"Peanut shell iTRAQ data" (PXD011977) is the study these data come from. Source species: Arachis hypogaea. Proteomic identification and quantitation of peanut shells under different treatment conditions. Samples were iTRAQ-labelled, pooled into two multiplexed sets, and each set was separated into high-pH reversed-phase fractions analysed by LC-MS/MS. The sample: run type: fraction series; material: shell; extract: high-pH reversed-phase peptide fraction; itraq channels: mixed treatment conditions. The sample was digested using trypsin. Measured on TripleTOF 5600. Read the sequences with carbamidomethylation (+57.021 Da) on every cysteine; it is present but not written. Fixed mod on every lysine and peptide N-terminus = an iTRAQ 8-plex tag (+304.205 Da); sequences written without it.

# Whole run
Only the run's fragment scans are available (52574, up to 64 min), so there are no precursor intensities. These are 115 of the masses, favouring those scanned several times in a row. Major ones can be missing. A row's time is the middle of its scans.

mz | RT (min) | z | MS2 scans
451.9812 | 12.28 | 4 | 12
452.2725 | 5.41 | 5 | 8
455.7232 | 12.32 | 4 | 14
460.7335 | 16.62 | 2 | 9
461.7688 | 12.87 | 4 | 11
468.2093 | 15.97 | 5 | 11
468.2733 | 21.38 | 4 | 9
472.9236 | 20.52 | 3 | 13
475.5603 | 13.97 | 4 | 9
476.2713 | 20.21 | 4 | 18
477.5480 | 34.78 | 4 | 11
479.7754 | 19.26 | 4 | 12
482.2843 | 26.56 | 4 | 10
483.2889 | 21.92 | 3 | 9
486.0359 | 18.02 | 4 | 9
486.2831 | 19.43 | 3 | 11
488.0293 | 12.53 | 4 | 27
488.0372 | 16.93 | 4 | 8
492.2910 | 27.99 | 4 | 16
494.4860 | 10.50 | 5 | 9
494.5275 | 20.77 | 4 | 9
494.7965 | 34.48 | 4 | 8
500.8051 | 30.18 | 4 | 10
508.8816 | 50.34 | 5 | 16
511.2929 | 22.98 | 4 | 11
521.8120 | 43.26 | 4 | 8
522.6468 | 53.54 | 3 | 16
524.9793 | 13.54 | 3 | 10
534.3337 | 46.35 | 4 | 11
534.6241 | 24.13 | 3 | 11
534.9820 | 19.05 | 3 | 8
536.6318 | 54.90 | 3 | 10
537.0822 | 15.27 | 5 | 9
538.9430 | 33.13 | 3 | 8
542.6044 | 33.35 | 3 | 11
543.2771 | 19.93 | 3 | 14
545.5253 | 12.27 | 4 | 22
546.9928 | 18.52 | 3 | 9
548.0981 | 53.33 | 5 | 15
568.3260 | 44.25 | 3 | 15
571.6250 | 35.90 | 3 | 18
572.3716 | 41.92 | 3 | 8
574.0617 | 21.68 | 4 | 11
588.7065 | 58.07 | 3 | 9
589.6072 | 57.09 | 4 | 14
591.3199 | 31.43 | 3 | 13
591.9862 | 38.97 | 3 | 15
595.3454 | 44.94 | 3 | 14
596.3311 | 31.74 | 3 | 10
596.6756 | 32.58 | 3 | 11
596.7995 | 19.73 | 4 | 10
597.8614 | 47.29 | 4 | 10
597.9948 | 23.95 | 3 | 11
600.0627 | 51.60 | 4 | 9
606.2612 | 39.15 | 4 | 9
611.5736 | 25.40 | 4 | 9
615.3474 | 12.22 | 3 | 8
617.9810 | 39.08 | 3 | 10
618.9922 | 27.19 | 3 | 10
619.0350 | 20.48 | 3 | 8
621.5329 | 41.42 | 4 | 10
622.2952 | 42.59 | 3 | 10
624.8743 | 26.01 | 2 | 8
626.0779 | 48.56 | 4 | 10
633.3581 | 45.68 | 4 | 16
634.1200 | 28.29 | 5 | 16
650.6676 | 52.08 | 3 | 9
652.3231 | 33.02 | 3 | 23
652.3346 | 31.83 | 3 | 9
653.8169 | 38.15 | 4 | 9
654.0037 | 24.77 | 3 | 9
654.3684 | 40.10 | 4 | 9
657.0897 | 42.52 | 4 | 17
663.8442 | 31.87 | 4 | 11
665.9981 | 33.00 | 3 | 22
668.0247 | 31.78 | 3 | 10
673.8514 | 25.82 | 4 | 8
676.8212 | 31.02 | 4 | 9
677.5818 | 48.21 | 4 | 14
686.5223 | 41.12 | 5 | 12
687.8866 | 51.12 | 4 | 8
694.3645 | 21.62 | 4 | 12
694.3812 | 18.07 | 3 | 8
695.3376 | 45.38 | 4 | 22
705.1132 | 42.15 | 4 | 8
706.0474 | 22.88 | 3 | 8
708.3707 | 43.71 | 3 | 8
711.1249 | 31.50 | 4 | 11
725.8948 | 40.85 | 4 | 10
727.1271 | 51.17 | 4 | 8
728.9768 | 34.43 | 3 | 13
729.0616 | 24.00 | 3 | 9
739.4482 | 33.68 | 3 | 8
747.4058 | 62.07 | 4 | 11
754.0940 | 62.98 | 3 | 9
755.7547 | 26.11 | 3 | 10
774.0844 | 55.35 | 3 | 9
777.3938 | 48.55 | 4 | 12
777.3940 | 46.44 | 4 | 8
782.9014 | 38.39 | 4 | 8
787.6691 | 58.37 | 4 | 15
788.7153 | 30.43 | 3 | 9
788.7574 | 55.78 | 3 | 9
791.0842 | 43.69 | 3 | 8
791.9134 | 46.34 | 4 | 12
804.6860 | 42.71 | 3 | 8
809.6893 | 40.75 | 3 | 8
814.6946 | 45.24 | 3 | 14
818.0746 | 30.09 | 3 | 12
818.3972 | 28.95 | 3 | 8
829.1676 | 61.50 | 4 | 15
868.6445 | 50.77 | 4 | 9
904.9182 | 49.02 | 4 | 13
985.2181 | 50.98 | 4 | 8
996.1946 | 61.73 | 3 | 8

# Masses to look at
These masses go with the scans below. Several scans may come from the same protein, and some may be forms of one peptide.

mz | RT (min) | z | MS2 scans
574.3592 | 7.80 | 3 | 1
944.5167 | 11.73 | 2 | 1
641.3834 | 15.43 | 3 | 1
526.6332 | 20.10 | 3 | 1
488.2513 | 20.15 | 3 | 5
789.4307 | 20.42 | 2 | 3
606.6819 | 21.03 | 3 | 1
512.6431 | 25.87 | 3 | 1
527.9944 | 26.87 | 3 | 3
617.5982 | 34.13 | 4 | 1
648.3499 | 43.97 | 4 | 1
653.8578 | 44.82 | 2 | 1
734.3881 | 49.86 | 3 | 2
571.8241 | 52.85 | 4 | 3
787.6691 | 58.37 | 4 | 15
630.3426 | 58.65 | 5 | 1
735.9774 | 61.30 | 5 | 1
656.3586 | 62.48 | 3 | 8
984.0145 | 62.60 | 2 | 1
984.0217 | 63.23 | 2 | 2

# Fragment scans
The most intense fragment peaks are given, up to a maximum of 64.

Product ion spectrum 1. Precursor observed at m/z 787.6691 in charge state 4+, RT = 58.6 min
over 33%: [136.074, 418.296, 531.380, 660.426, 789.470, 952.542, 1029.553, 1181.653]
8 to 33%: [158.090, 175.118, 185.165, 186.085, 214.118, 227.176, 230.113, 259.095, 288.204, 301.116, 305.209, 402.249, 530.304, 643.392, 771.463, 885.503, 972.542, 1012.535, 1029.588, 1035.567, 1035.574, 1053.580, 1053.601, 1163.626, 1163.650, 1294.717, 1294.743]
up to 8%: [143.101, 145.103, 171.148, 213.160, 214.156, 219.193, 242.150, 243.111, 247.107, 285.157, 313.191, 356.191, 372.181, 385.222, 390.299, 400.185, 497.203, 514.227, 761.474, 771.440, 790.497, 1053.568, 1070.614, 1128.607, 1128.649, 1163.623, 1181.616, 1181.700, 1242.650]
Ranking:
1. LLEEYTQILVVNADNVGSNQLQNIR (99%)
Protein: 60S acidic ribosomal protein P0 (Ahy_A07g031970, A0A445C5M8)
Peak annotations:
136.074  immonium Y
158.090  y1-NH3
175.118  y1
185.165  int(LV-CO)
213.160  int(LV)
214.118  int(VN)
214.156  int(QI-CO)
227.176  int(IL)
230.113  int(TQ)
242.150  int(QI)
243.111  int(NQ)
259.095  int(EE)
285.157  int(VNA)
288.204  y2
301.116  int(NAD)
356.191  int(NQL)
385.222  y3-NH3
390.299  a1
400.185  int(VNAD)
402.249  y3
418.296  b1
530.304  y4
531.380  b2
643.392  y5
660.426  b3
761.474  a4
771.440  y6
771.463  b4-H2O
789.470  b4
885.503  y7
952.542  b5
1012.535  y9-NH3
1029.553  y9
1035.567  b6-H2O
1053.580  b6
1128.607  y10
1163.626  b7-H2O
1181.653  b7
1242.650  y11
1294.717  b8

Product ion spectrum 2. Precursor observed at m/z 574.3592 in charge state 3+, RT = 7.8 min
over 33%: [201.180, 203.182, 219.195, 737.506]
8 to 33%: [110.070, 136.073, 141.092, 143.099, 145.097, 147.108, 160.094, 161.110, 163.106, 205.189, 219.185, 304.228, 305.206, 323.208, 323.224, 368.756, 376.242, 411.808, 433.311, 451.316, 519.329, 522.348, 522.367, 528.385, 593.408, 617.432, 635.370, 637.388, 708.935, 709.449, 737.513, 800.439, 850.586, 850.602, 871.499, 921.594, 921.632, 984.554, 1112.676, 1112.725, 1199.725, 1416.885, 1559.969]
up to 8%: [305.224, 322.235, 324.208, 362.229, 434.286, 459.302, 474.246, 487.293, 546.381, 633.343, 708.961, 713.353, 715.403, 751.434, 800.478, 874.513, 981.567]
Ranking:
1. KIAYDAK (99%)
Protein: 60S acidic ribosomal protein P0 (Ahy_A07g031970, A0A445C5M8)
Peak annotations:
434.286  y1-NH3
451.316  y1
522.348  y2
637.388  y3
737.513  b1
800.439  y4
850.602  b2
871.499  y5
921.632  b3
984.554  y6
1199.725  b5

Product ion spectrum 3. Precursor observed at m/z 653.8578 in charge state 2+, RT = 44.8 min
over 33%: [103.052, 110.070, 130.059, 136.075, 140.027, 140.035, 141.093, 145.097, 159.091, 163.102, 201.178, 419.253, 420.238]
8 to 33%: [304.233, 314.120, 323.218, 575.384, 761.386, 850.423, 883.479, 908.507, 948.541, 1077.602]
Ranking: not identified

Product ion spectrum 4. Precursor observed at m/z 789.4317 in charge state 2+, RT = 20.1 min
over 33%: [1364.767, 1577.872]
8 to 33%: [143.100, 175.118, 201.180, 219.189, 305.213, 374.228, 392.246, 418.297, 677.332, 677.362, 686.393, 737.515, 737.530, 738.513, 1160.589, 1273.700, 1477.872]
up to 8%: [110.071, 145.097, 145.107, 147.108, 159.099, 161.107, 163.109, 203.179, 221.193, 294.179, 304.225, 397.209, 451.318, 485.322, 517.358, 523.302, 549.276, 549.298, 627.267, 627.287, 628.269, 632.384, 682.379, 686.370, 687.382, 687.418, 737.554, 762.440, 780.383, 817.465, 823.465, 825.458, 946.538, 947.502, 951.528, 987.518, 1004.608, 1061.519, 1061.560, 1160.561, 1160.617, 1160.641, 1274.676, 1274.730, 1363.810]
Ranking:
1. LVDETVNSQLR (90%)
Protein: Eukaryotic translation initiation factor 3 subunit L (Ahy_A10g048141, A0A444X6U8)
Peak annotations:
175.118  y1
305.213  whole tag
418.297  b1
517.358  b2
632.384  b3
1061.519  y9
1160.589  y10
1577.872  precursor

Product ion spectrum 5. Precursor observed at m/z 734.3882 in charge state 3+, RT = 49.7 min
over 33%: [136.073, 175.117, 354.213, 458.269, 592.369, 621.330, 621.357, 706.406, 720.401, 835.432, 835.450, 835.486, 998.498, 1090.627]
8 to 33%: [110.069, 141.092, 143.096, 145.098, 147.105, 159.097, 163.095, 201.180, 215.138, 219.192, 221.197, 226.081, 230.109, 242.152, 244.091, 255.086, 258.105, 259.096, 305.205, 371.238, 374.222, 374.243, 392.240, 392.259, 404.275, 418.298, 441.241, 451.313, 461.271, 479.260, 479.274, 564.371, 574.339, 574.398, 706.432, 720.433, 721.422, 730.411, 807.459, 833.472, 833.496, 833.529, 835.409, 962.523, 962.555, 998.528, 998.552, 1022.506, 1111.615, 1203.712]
Ranking:
1. SSINEYLQELVYSPVR (99%)
Protein: Amidase domain-containing protein (Ahy_A03g016451, A0A445E3H1)
Peak annotations:
136.073  immonium Y
175.117  y1
226.081  int(NE-H2O)
244.091  int(NE)
258.105  int(QE)
354.213  y3-NH3
371.238  y3
392.240  b1
441.241  y4-NH3
458.269  y4
461.271  b2-H2O
479.274  b2
564.371  a3
574.339  b3-H2O
592.369  b3
621.330  y5
706.406  b4
720.401  y6
833.496  y7
835.450  b5
962.523  y8
998.498  b6
1111.615  b7

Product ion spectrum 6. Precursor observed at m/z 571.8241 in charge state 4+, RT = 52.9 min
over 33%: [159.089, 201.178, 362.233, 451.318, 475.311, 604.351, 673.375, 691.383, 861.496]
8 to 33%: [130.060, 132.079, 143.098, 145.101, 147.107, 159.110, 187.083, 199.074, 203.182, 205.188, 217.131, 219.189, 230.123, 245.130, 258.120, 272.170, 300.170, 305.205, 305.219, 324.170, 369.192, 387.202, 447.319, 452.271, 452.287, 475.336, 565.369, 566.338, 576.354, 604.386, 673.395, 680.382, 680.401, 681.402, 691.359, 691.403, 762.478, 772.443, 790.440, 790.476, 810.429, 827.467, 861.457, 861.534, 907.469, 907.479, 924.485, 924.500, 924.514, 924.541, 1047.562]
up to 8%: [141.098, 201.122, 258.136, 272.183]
Ranking:
1. GLESVAWLSLPFNDK (99%)
Protein: protein-disulfide reductase (Ahy_B03g062769, A0A444ZVS4)
Peak annotations:
159.089  immonium W
201.122  int(LS)
258.120  int(AW)
300.170  int(WL)
362.233  b1
369.192  int(WLS-H2O)
387.202  int(WLS)
447.319  a2
451.318  y1
475.311  b2
566.338  y2
576.354  a3
604.351  b3
673.375  b4-H2O
680.382  y3
691.383  b4
772.443  b5-H2O
790.476  b5
810.429  y4-NH3
827.467  y4
861.496  b6
907.479  y5-NH3
924.514  y5
1047.562  b7

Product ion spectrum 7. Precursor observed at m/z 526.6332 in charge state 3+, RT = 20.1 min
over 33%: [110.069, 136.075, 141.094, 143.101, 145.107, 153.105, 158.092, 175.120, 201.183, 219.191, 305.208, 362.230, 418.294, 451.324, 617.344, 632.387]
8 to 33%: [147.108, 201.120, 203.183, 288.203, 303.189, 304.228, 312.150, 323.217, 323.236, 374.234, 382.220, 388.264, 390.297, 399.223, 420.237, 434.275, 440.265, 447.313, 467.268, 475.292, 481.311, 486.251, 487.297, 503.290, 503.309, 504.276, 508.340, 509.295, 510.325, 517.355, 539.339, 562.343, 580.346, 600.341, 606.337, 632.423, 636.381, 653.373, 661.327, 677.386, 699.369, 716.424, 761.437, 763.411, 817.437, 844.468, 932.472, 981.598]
The same neutral mass as scan 4, at another charge and at about the same time. The peaks in common include that scan's b1, b2, b3 and y1.
Ranking:
1. LVDETVNSQLR (99%)
Protein: Eukaryotic translation initiation factor 3 subunit L (Ahy_A10g048141, A0A444X6U8)
Peak annotations:
158.092  y1-NH3
175.120  y1
288.203  y2
390.297  a1
418.294  b1
503.290  y4
517.355  b2
617.344  y5
632.387  b3
699.369  y6-NH3
761.437  b4
817.437  y7
844.468  b5-H2O

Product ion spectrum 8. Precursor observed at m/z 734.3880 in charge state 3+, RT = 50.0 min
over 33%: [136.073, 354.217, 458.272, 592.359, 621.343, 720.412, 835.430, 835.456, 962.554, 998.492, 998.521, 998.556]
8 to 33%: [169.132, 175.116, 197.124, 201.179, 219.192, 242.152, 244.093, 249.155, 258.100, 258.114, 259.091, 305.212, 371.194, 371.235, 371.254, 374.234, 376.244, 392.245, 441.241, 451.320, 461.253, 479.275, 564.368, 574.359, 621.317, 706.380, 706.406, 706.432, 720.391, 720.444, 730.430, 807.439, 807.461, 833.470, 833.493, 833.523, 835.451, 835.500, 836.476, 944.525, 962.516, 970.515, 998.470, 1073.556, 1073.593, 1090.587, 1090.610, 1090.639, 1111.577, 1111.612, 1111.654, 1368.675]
The same precursor as scan 5 and at about the same time. Recurring here: scan 5's b6, y1, y3, y4, y5, y6, y7 and y8.
Ranking:
1. SSINEYLQELVYSPVR (99%)
Protein: Amidase domain-containing protein (Ahy_A03g016451, A0A445E3H1)
Peak annotations:
136.073  immonium Y
175.116  y1
242.152  int(LQ)
244.093  int(NE)
305.212  whole tag
354.217  y3-NH3
371.194  int(LQE)
371.235  y3
392.245  b1
441.241  y4-NH3
458.272  y4
479.275  b2
564.368  a3
574.359  b3-H2O
592.359  b3
621.343  y5
706.406  b4
720.412  y6
833.493  y7
835.451  b5
944.525  y8-H2O
962.516  y8
970.515  a6
998.521  b6
1073.556  y9-NH3
1090.587  y9
1111.577  b7
1368.675  b9

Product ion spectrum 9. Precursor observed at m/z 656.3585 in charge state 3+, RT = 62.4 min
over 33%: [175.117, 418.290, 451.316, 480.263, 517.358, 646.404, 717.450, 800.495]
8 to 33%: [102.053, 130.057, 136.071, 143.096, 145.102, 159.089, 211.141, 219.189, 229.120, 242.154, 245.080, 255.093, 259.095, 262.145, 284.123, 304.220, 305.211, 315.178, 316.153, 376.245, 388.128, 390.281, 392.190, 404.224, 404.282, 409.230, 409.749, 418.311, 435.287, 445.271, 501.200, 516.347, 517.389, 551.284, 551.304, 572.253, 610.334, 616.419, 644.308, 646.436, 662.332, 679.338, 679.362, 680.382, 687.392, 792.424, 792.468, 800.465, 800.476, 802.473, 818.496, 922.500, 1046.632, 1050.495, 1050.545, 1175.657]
Ranking:
1. IVEATVEEIQAAFSR (99%)
Protein: Amidase domain-containing protein (Ahy_A03g016451, A0A445E3H1)
Peak annotations:
102.053  immonium E
175.117  y1
262.145  y2
305.211  whole tag
392.190  y3-NH3
418.290  b1
480.263  y4
517.358  b2
551.284  y5
646.404  b3
662.332  y6-NH3
679.362  y6
717.450  b4
792.424  y7
800.476  b5-H2O
818.496  b5
1175.657  b8

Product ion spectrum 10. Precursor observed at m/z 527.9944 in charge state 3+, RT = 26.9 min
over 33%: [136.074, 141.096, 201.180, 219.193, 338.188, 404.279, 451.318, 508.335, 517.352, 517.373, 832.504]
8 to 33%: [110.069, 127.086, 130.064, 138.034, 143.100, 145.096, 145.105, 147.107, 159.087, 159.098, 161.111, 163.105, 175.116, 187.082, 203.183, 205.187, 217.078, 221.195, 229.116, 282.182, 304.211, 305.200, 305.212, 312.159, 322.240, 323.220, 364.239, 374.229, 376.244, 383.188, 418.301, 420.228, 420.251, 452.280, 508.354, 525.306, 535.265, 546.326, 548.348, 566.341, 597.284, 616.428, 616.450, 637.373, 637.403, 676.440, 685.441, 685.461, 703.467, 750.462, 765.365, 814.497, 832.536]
Ranking:
1. VLVSELEGK (99%)
Protein: protein-disulfide reductase (Ahy_B03g062769, A0A444ZVS4)
Peak annotations:
305.212  whole tag
404.279  b1
451.318  y1
508.335  y2
616.428  b3
637.373  y3
685.461  b4-H2O
703.467  b4
750.462  y4
814.497  b5-H2O
832.504  b5

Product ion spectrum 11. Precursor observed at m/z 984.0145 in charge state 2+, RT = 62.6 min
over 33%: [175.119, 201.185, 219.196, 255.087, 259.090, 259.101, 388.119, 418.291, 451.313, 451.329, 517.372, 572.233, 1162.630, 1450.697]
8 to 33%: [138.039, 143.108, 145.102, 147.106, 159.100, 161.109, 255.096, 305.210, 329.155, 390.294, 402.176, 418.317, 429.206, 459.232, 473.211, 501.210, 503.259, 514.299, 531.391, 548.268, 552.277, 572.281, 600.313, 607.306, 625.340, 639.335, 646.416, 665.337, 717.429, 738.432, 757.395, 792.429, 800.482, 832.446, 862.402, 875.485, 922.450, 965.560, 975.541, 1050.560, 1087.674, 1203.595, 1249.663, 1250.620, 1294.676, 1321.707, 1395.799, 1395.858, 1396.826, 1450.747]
The same neutral mass as scan 9, at another charge and at about the same time. The peaks in common include that scan's b1, b3, y1 and y7.
Ranking:
1. IVEATVEEIQAAFSR (90%)
Protein: Amidase domain-containing protein (Ahy_A03g016451, A0A445E3H1)
Peak annotations:
175.119  y1
305.210  whole tag
390.294  a1
418.291  b1
517.372  b2
646.416  b3
717.429  b4
792.429  y7
800.482  b5-H2O
975.541  precursor-NH3++
1250.620  y11
1450.697  y13

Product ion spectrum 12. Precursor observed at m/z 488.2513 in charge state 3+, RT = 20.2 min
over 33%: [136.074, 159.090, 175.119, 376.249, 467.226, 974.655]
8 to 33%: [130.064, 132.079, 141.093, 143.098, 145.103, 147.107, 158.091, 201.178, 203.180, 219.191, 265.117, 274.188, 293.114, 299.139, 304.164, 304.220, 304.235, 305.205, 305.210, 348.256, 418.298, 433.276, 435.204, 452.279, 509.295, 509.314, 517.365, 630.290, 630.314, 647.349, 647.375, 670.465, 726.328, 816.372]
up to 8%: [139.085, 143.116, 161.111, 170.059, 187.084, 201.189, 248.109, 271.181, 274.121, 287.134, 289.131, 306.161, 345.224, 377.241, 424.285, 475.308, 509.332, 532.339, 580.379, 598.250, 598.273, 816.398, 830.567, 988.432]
Ranking:
1. AVGDWYYER (99%)
Protein: Pectin acetylesterase (Ahy_A01g003776, A0A445ETU5)
Peak annotations:
136.074  immonium Y
158.091  y1-NH3
159.090  immonium W
175.119  y1
265.117  int(YE-CO)
287.134  y2-NH3
293.114  int(YE)
304.164  y2
348.256  a1
376.249  b1
467.226  y3
532.339  b3
630.290  y4
647.375  b4
816.372  y5
988.432  y7

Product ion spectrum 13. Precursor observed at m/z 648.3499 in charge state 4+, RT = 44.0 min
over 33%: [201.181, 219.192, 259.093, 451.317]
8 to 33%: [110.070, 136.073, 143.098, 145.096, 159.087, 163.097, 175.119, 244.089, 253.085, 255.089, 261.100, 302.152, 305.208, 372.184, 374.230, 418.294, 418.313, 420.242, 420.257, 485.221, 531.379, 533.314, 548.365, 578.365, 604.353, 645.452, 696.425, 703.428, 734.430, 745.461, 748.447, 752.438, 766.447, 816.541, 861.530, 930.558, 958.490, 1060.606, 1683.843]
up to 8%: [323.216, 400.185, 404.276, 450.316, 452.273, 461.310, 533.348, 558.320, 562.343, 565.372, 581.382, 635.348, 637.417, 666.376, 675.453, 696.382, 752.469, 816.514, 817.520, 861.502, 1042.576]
Ranking: no confident match

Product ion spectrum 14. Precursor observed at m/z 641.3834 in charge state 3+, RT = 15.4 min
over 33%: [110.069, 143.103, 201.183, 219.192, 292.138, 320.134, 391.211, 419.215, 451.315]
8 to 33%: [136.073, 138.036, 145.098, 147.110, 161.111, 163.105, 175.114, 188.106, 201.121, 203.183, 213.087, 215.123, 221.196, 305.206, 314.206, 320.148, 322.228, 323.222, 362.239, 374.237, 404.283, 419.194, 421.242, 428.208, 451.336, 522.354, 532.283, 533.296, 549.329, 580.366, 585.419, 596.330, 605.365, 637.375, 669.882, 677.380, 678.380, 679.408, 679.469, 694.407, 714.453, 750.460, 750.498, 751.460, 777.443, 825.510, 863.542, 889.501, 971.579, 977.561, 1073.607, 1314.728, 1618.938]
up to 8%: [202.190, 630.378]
Ranking: none found

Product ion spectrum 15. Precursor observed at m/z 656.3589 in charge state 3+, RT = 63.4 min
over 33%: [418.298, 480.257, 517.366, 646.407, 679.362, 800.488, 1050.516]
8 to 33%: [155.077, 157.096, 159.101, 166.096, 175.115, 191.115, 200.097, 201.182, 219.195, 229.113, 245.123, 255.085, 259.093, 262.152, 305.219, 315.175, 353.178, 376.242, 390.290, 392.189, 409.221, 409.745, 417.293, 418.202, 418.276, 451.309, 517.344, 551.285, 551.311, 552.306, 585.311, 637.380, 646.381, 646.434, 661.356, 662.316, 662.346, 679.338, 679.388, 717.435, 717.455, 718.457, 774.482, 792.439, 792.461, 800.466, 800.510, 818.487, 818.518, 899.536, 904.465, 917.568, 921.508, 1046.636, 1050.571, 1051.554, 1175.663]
The same precursor as scan 9. The peaks in common include that scan's b4, b5, b8, y2, y4, y5, y6 and y7.
Ranking:
1. IVEATVEEIQAAFSR (99%)
Protein: Amidase domain-containing protein (Ahy_A03g016451, A0A445E3H1)
Peak annotations:
245.123  y2-NH3
259.093  int(EE)
262.152  y2
392.189  y3-NH3
409.221  y3
418.298  b1
480.257  y4
517.366  b2
551.285  y5
646.407  b3
662.316  y6-NH3
679.362  y6
717.435  b4
792.439  y7
800.488  b5-H2O
818.487  b5
899.536  b6-H2O
904.465  y8-NH3
917.568  b6
1050.516  y9
1175.663  b8

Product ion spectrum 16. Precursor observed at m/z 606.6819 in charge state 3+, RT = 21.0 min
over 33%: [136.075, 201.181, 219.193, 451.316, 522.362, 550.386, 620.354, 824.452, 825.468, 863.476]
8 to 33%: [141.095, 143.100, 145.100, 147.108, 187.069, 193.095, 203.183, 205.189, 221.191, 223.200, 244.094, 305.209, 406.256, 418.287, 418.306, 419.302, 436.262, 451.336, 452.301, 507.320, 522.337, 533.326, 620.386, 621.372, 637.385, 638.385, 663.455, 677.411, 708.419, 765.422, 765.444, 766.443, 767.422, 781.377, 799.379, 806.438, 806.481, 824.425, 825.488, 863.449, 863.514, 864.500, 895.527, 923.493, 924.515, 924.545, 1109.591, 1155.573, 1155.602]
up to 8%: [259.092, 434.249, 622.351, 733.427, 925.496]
Ranking:
1. TTLGEGYELVK (99%)
Protein: Bet v I/Major latex protein domain-containing protein (Ahy_A03g011044, A0A445DPE8)
Peak annotations:
136.075  immonium Y
244.094  int(GEG)
305.209  whole tag
406.256  b1
451.316  y1
550.386  y2
620.386  b3
677.411  b4
863.476  b6
1155.573  b8

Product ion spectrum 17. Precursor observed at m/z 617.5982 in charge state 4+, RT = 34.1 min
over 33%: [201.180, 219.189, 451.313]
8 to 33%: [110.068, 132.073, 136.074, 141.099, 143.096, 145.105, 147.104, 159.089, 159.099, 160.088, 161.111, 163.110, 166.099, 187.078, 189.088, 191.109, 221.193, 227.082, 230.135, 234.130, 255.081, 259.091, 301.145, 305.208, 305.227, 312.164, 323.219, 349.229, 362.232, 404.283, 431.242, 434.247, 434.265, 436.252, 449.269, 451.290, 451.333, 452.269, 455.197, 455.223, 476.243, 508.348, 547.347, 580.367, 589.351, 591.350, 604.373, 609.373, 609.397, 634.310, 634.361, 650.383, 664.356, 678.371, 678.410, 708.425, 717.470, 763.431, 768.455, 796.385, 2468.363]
Ranking: none found

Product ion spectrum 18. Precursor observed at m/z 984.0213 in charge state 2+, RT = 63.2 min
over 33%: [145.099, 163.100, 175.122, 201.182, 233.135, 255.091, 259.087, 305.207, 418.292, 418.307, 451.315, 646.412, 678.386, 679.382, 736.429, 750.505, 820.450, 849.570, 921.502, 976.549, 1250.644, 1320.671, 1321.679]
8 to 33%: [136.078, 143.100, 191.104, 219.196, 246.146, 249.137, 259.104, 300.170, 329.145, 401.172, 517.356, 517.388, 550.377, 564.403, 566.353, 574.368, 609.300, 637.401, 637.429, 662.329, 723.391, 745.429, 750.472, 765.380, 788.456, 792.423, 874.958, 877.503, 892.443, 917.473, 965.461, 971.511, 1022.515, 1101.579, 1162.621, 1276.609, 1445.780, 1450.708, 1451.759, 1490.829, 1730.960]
The same precursor as scan 11. The peaks in common include that scan's b1, b3, y1, y7, y11 and y13.
Ranking:
1. IVEATVEEIQAAFSR (90%)
Protein: Amidase domain-containing protein (Ahy_A03g016451, A0A445E3H1)
Peak annotations:
175.122  y1
418.292  b1
517.356  b2
646.412  b3
662.329  y6-NH3
792.423  y7
1250.644  y11
1321.679  y12
1450.708  y13

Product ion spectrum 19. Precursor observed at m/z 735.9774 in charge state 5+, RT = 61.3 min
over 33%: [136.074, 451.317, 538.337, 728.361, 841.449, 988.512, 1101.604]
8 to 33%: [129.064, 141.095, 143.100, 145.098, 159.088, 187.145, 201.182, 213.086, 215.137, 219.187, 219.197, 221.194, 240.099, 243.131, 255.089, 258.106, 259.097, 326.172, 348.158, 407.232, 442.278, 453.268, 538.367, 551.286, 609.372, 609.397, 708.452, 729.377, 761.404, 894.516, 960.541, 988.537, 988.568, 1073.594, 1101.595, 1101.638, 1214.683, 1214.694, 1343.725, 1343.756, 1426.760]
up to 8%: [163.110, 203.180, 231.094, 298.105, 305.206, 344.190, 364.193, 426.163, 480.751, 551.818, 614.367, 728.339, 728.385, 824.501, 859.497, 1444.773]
Ranking:
1. HGNDLFLLETLETMYTTLQEQADVASK (90%)
Protein: Amidase domain-containing protein (Ahy_B03g062391, A0A444ZUG5)
Peak annotations:
136.074  immonium Y
187.145  int(TL-CO)
215.137  int(TL)
240.099  int(QE-H2O)
258.106  int(QE)
442.278  b1
451.317  y1
708.452  y4
728.361  b4
841.449  b5
894.516  y6
988.512  b6
1101.595  b7
1214.683  b8
1343.725  b9
1426.760  b10-H2O
1444.773  b10

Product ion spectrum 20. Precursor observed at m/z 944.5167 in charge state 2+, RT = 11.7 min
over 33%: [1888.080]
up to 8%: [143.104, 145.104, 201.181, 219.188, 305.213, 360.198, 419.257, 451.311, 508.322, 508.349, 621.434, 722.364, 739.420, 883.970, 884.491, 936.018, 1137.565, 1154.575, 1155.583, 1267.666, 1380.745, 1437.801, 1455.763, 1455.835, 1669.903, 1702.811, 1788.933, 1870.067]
Ranking:
1. YRDQGTELLGK (90%)
Protein: glutathione transferase (Ahy_B10g101457, A0A444WZJ4)
Peak annotations:
305.213  whole tag
451.311  y1
508.349  y2
621.434  y3
722.364  b3-NH3
936.018  precursor-NH3++
1137.565  b7-NH3
1154.575  b7
1155.583  b7 M+1
1267.666  b8
1380.745  b9
1888.080  precursor

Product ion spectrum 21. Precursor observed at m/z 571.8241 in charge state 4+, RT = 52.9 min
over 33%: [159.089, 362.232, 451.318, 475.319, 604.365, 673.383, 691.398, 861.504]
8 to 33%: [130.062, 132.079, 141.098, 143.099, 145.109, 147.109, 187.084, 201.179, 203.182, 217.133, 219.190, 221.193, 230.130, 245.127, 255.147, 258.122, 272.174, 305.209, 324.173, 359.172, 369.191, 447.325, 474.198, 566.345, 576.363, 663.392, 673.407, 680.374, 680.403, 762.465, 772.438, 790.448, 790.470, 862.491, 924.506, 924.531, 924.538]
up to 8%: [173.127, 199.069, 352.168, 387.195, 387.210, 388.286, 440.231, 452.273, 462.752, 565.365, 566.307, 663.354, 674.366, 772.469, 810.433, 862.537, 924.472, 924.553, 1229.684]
The same precursor as scan 6 and at about the same time. The peaks in common include scan 6's b2, b3, b4, b5, b6, y1, y2 and y5.
Ranking:
1. GLESVAWLSLPFNDK (99%)
Protein: protein-disulfide reductase (Ahy_B03g062769, A0A444ZVS4)
Peak annotations:
159.089  immonium W
217.133  int(PF-CO)
230.130  int(AW-CO)
245.127  int(PF)
258.122  int(AW)
359.172  int(PFN)
362.232  b1
447.325  a2
451.318  y1
462.752  y5++
474.198  int(PFND)
475.319  b2
566.345  y2
576.363  a3
604.365  b3
663.354  y3-NH3
673.383  b4-H2O
691.398  b4
762.465  a5
772.438  b5-H2O
790.470  b5
810.433  y4-NH3
861.504  b6
924.506  y5
1229.684  b9-H2O

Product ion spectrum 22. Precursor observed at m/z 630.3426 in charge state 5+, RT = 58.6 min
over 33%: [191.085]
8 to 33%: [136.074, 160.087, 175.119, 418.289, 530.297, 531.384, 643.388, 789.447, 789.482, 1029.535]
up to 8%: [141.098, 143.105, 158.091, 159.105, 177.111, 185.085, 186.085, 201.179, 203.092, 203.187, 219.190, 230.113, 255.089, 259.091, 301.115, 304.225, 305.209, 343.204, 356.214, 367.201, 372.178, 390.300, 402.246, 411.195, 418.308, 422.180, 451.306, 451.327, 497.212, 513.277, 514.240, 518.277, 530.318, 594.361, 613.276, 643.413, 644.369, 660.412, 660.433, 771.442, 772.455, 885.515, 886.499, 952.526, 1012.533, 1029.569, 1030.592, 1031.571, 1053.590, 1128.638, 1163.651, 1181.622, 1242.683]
The same neutral mass as scan 1, in a different charge state and at about the same time. The peaks in common include scan 1's b5, b6, y1, y3, y4, y5, y6 and y9.
Ranking:
1. LLEEYTQILVVNADNVGSNQLQNIR (99%)
Protein: 60S acidic ribosomal protein P0 (Ahy_A07g031970, A0A445C5M8)
Peak annotations:
136.074  immonium Y
158.091  y1-NH3
175.119  y1
301.115  int(NAD)
372.178  int(LEE)
390.300  a1
402.246  y3
418.289  b1
513.277  y4-NH3
530.297  y4
531.384  b2
643.388  y5
660.433  b3
771.442  y6
789.482  b4
952.526  b5
1012.533  y9-NH3
1029.535  y9
1053.590  b6
1181.622  b7

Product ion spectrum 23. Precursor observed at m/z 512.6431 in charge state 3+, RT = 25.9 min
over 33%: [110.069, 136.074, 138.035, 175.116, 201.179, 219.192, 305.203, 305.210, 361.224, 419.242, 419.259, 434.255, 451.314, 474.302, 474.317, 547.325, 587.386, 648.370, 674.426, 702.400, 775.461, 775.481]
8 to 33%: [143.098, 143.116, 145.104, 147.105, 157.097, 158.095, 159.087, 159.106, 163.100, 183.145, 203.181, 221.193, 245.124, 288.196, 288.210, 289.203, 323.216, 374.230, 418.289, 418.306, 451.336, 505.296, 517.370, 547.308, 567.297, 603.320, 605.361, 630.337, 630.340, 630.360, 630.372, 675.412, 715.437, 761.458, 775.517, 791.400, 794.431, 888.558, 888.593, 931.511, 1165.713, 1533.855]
Ranking:
1. NQTLTSILVSR (99%)
Protein: protein-disulfide reductase (Ahy_B03g062769, A0A444ZVS4)
Peak annotations:
158.095  y1-NH3
175.116  y1
245.124  y2-NH3
361.224  y3
419.259  b1
474.302  y4
547.308  b2
587.386  y5
630.360  b3-H2O
648.370  b3
674.426  y6
761.458  b4
775.461  y7
888.558  y8
931.511  b6-H2O

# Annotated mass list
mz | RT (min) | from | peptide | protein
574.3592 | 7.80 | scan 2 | KIAYDAK | 60S acidic ribosomal protein P0 (A0A445C5M8)
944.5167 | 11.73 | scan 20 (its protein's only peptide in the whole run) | YRDQGTELLGK | glutathione transferase (A0A444WZJ4) (rests on one peptide)
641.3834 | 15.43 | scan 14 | unknown | -
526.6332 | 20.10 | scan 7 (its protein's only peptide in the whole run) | LVDETVNSQLR | Eukaryotic translation initiation factor 3 subunit L (A0A444X6U8) (rests on one peptide)
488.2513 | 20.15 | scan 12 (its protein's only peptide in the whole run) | AVGDWYYER | Pectin acetylesterase (A0A445ETU5) (rests on one peptide)
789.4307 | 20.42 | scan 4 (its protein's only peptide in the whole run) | LVDETVNSQLR | Eukaryotic translation initiation factor 3 subunit L (A0A444X6U8) (rests on one peptide)
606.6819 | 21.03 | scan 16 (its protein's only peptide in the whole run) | TTLGEGYELVK | Bet v I/Major latex protein domain-containing protein (A0A445DPE8) (rests on one peptide)
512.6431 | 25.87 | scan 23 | NQTLTSILVSR | protein-disulfide reductase (A0A444ZVS4)
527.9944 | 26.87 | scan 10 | VLVSELEGK | protein-disulfide reductase (A0A444ZVS4)
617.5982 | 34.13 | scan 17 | unknown | -
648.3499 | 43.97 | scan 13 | unknown | -
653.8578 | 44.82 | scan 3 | unknown | -
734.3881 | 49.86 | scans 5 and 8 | SSINEYLQELVYSPVR | Amidase domain-containing protein (A0A445E3H1)
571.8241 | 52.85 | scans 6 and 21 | GLESVAWLSLPFNDK | protein-disulfide reductase (A0A444ZVS4)
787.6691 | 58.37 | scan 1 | LLEEYTQILVVNADNVGSNQLQNIR | 60S acidic ribosomal protein P0 (A0A445C5M8)
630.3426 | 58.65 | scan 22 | LLEEYTQILVVNADNVGSNQLQNIR | 60S acidic ribosomal protein P0 (A0A445C5M8)
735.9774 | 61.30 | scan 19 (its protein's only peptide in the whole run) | HGNDLFLLETLETMYTTLQEQADVASK | Amidase domain-containing protein (A0A444ZUG5) (rests on one peptide)
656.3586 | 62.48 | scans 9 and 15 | IVEATVEEIQAAFSR | Amidase domain-containing protein (A0A445E3H1)
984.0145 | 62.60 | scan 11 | IVEATVEEIQAAFSR | Amidase domain-containing protein (A0A445E3H1)
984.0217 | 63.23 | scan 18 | IVEATVEEIQAAFSR | Amidase domain-containing protein (A0A445E3H1)

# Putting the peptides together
- Scans 1, 2 and 22: 2 peptides of 60S acidic ribosomal protein P0 (Ahy_A07g031970, A0A445C5M8). These scans cover residues 11-17 and 21-45 of its 322 residues.
- Scans 5, 8, 9, 11, 15 and 18: 2 peptides of Amidase domain-containing protein (Ahy_A03g016451, A0A445E3H1). These scans cover residues 36-50 and 369-384 of its 523 residues.
- Scans 6, 10, 21 and 23: 3 peptides of protein-disulfide reductase (Ahy_B03g062769, A0A444ZVS4). These scans cover residues 167-177, 190-198 and 250-264 of its 569 residues.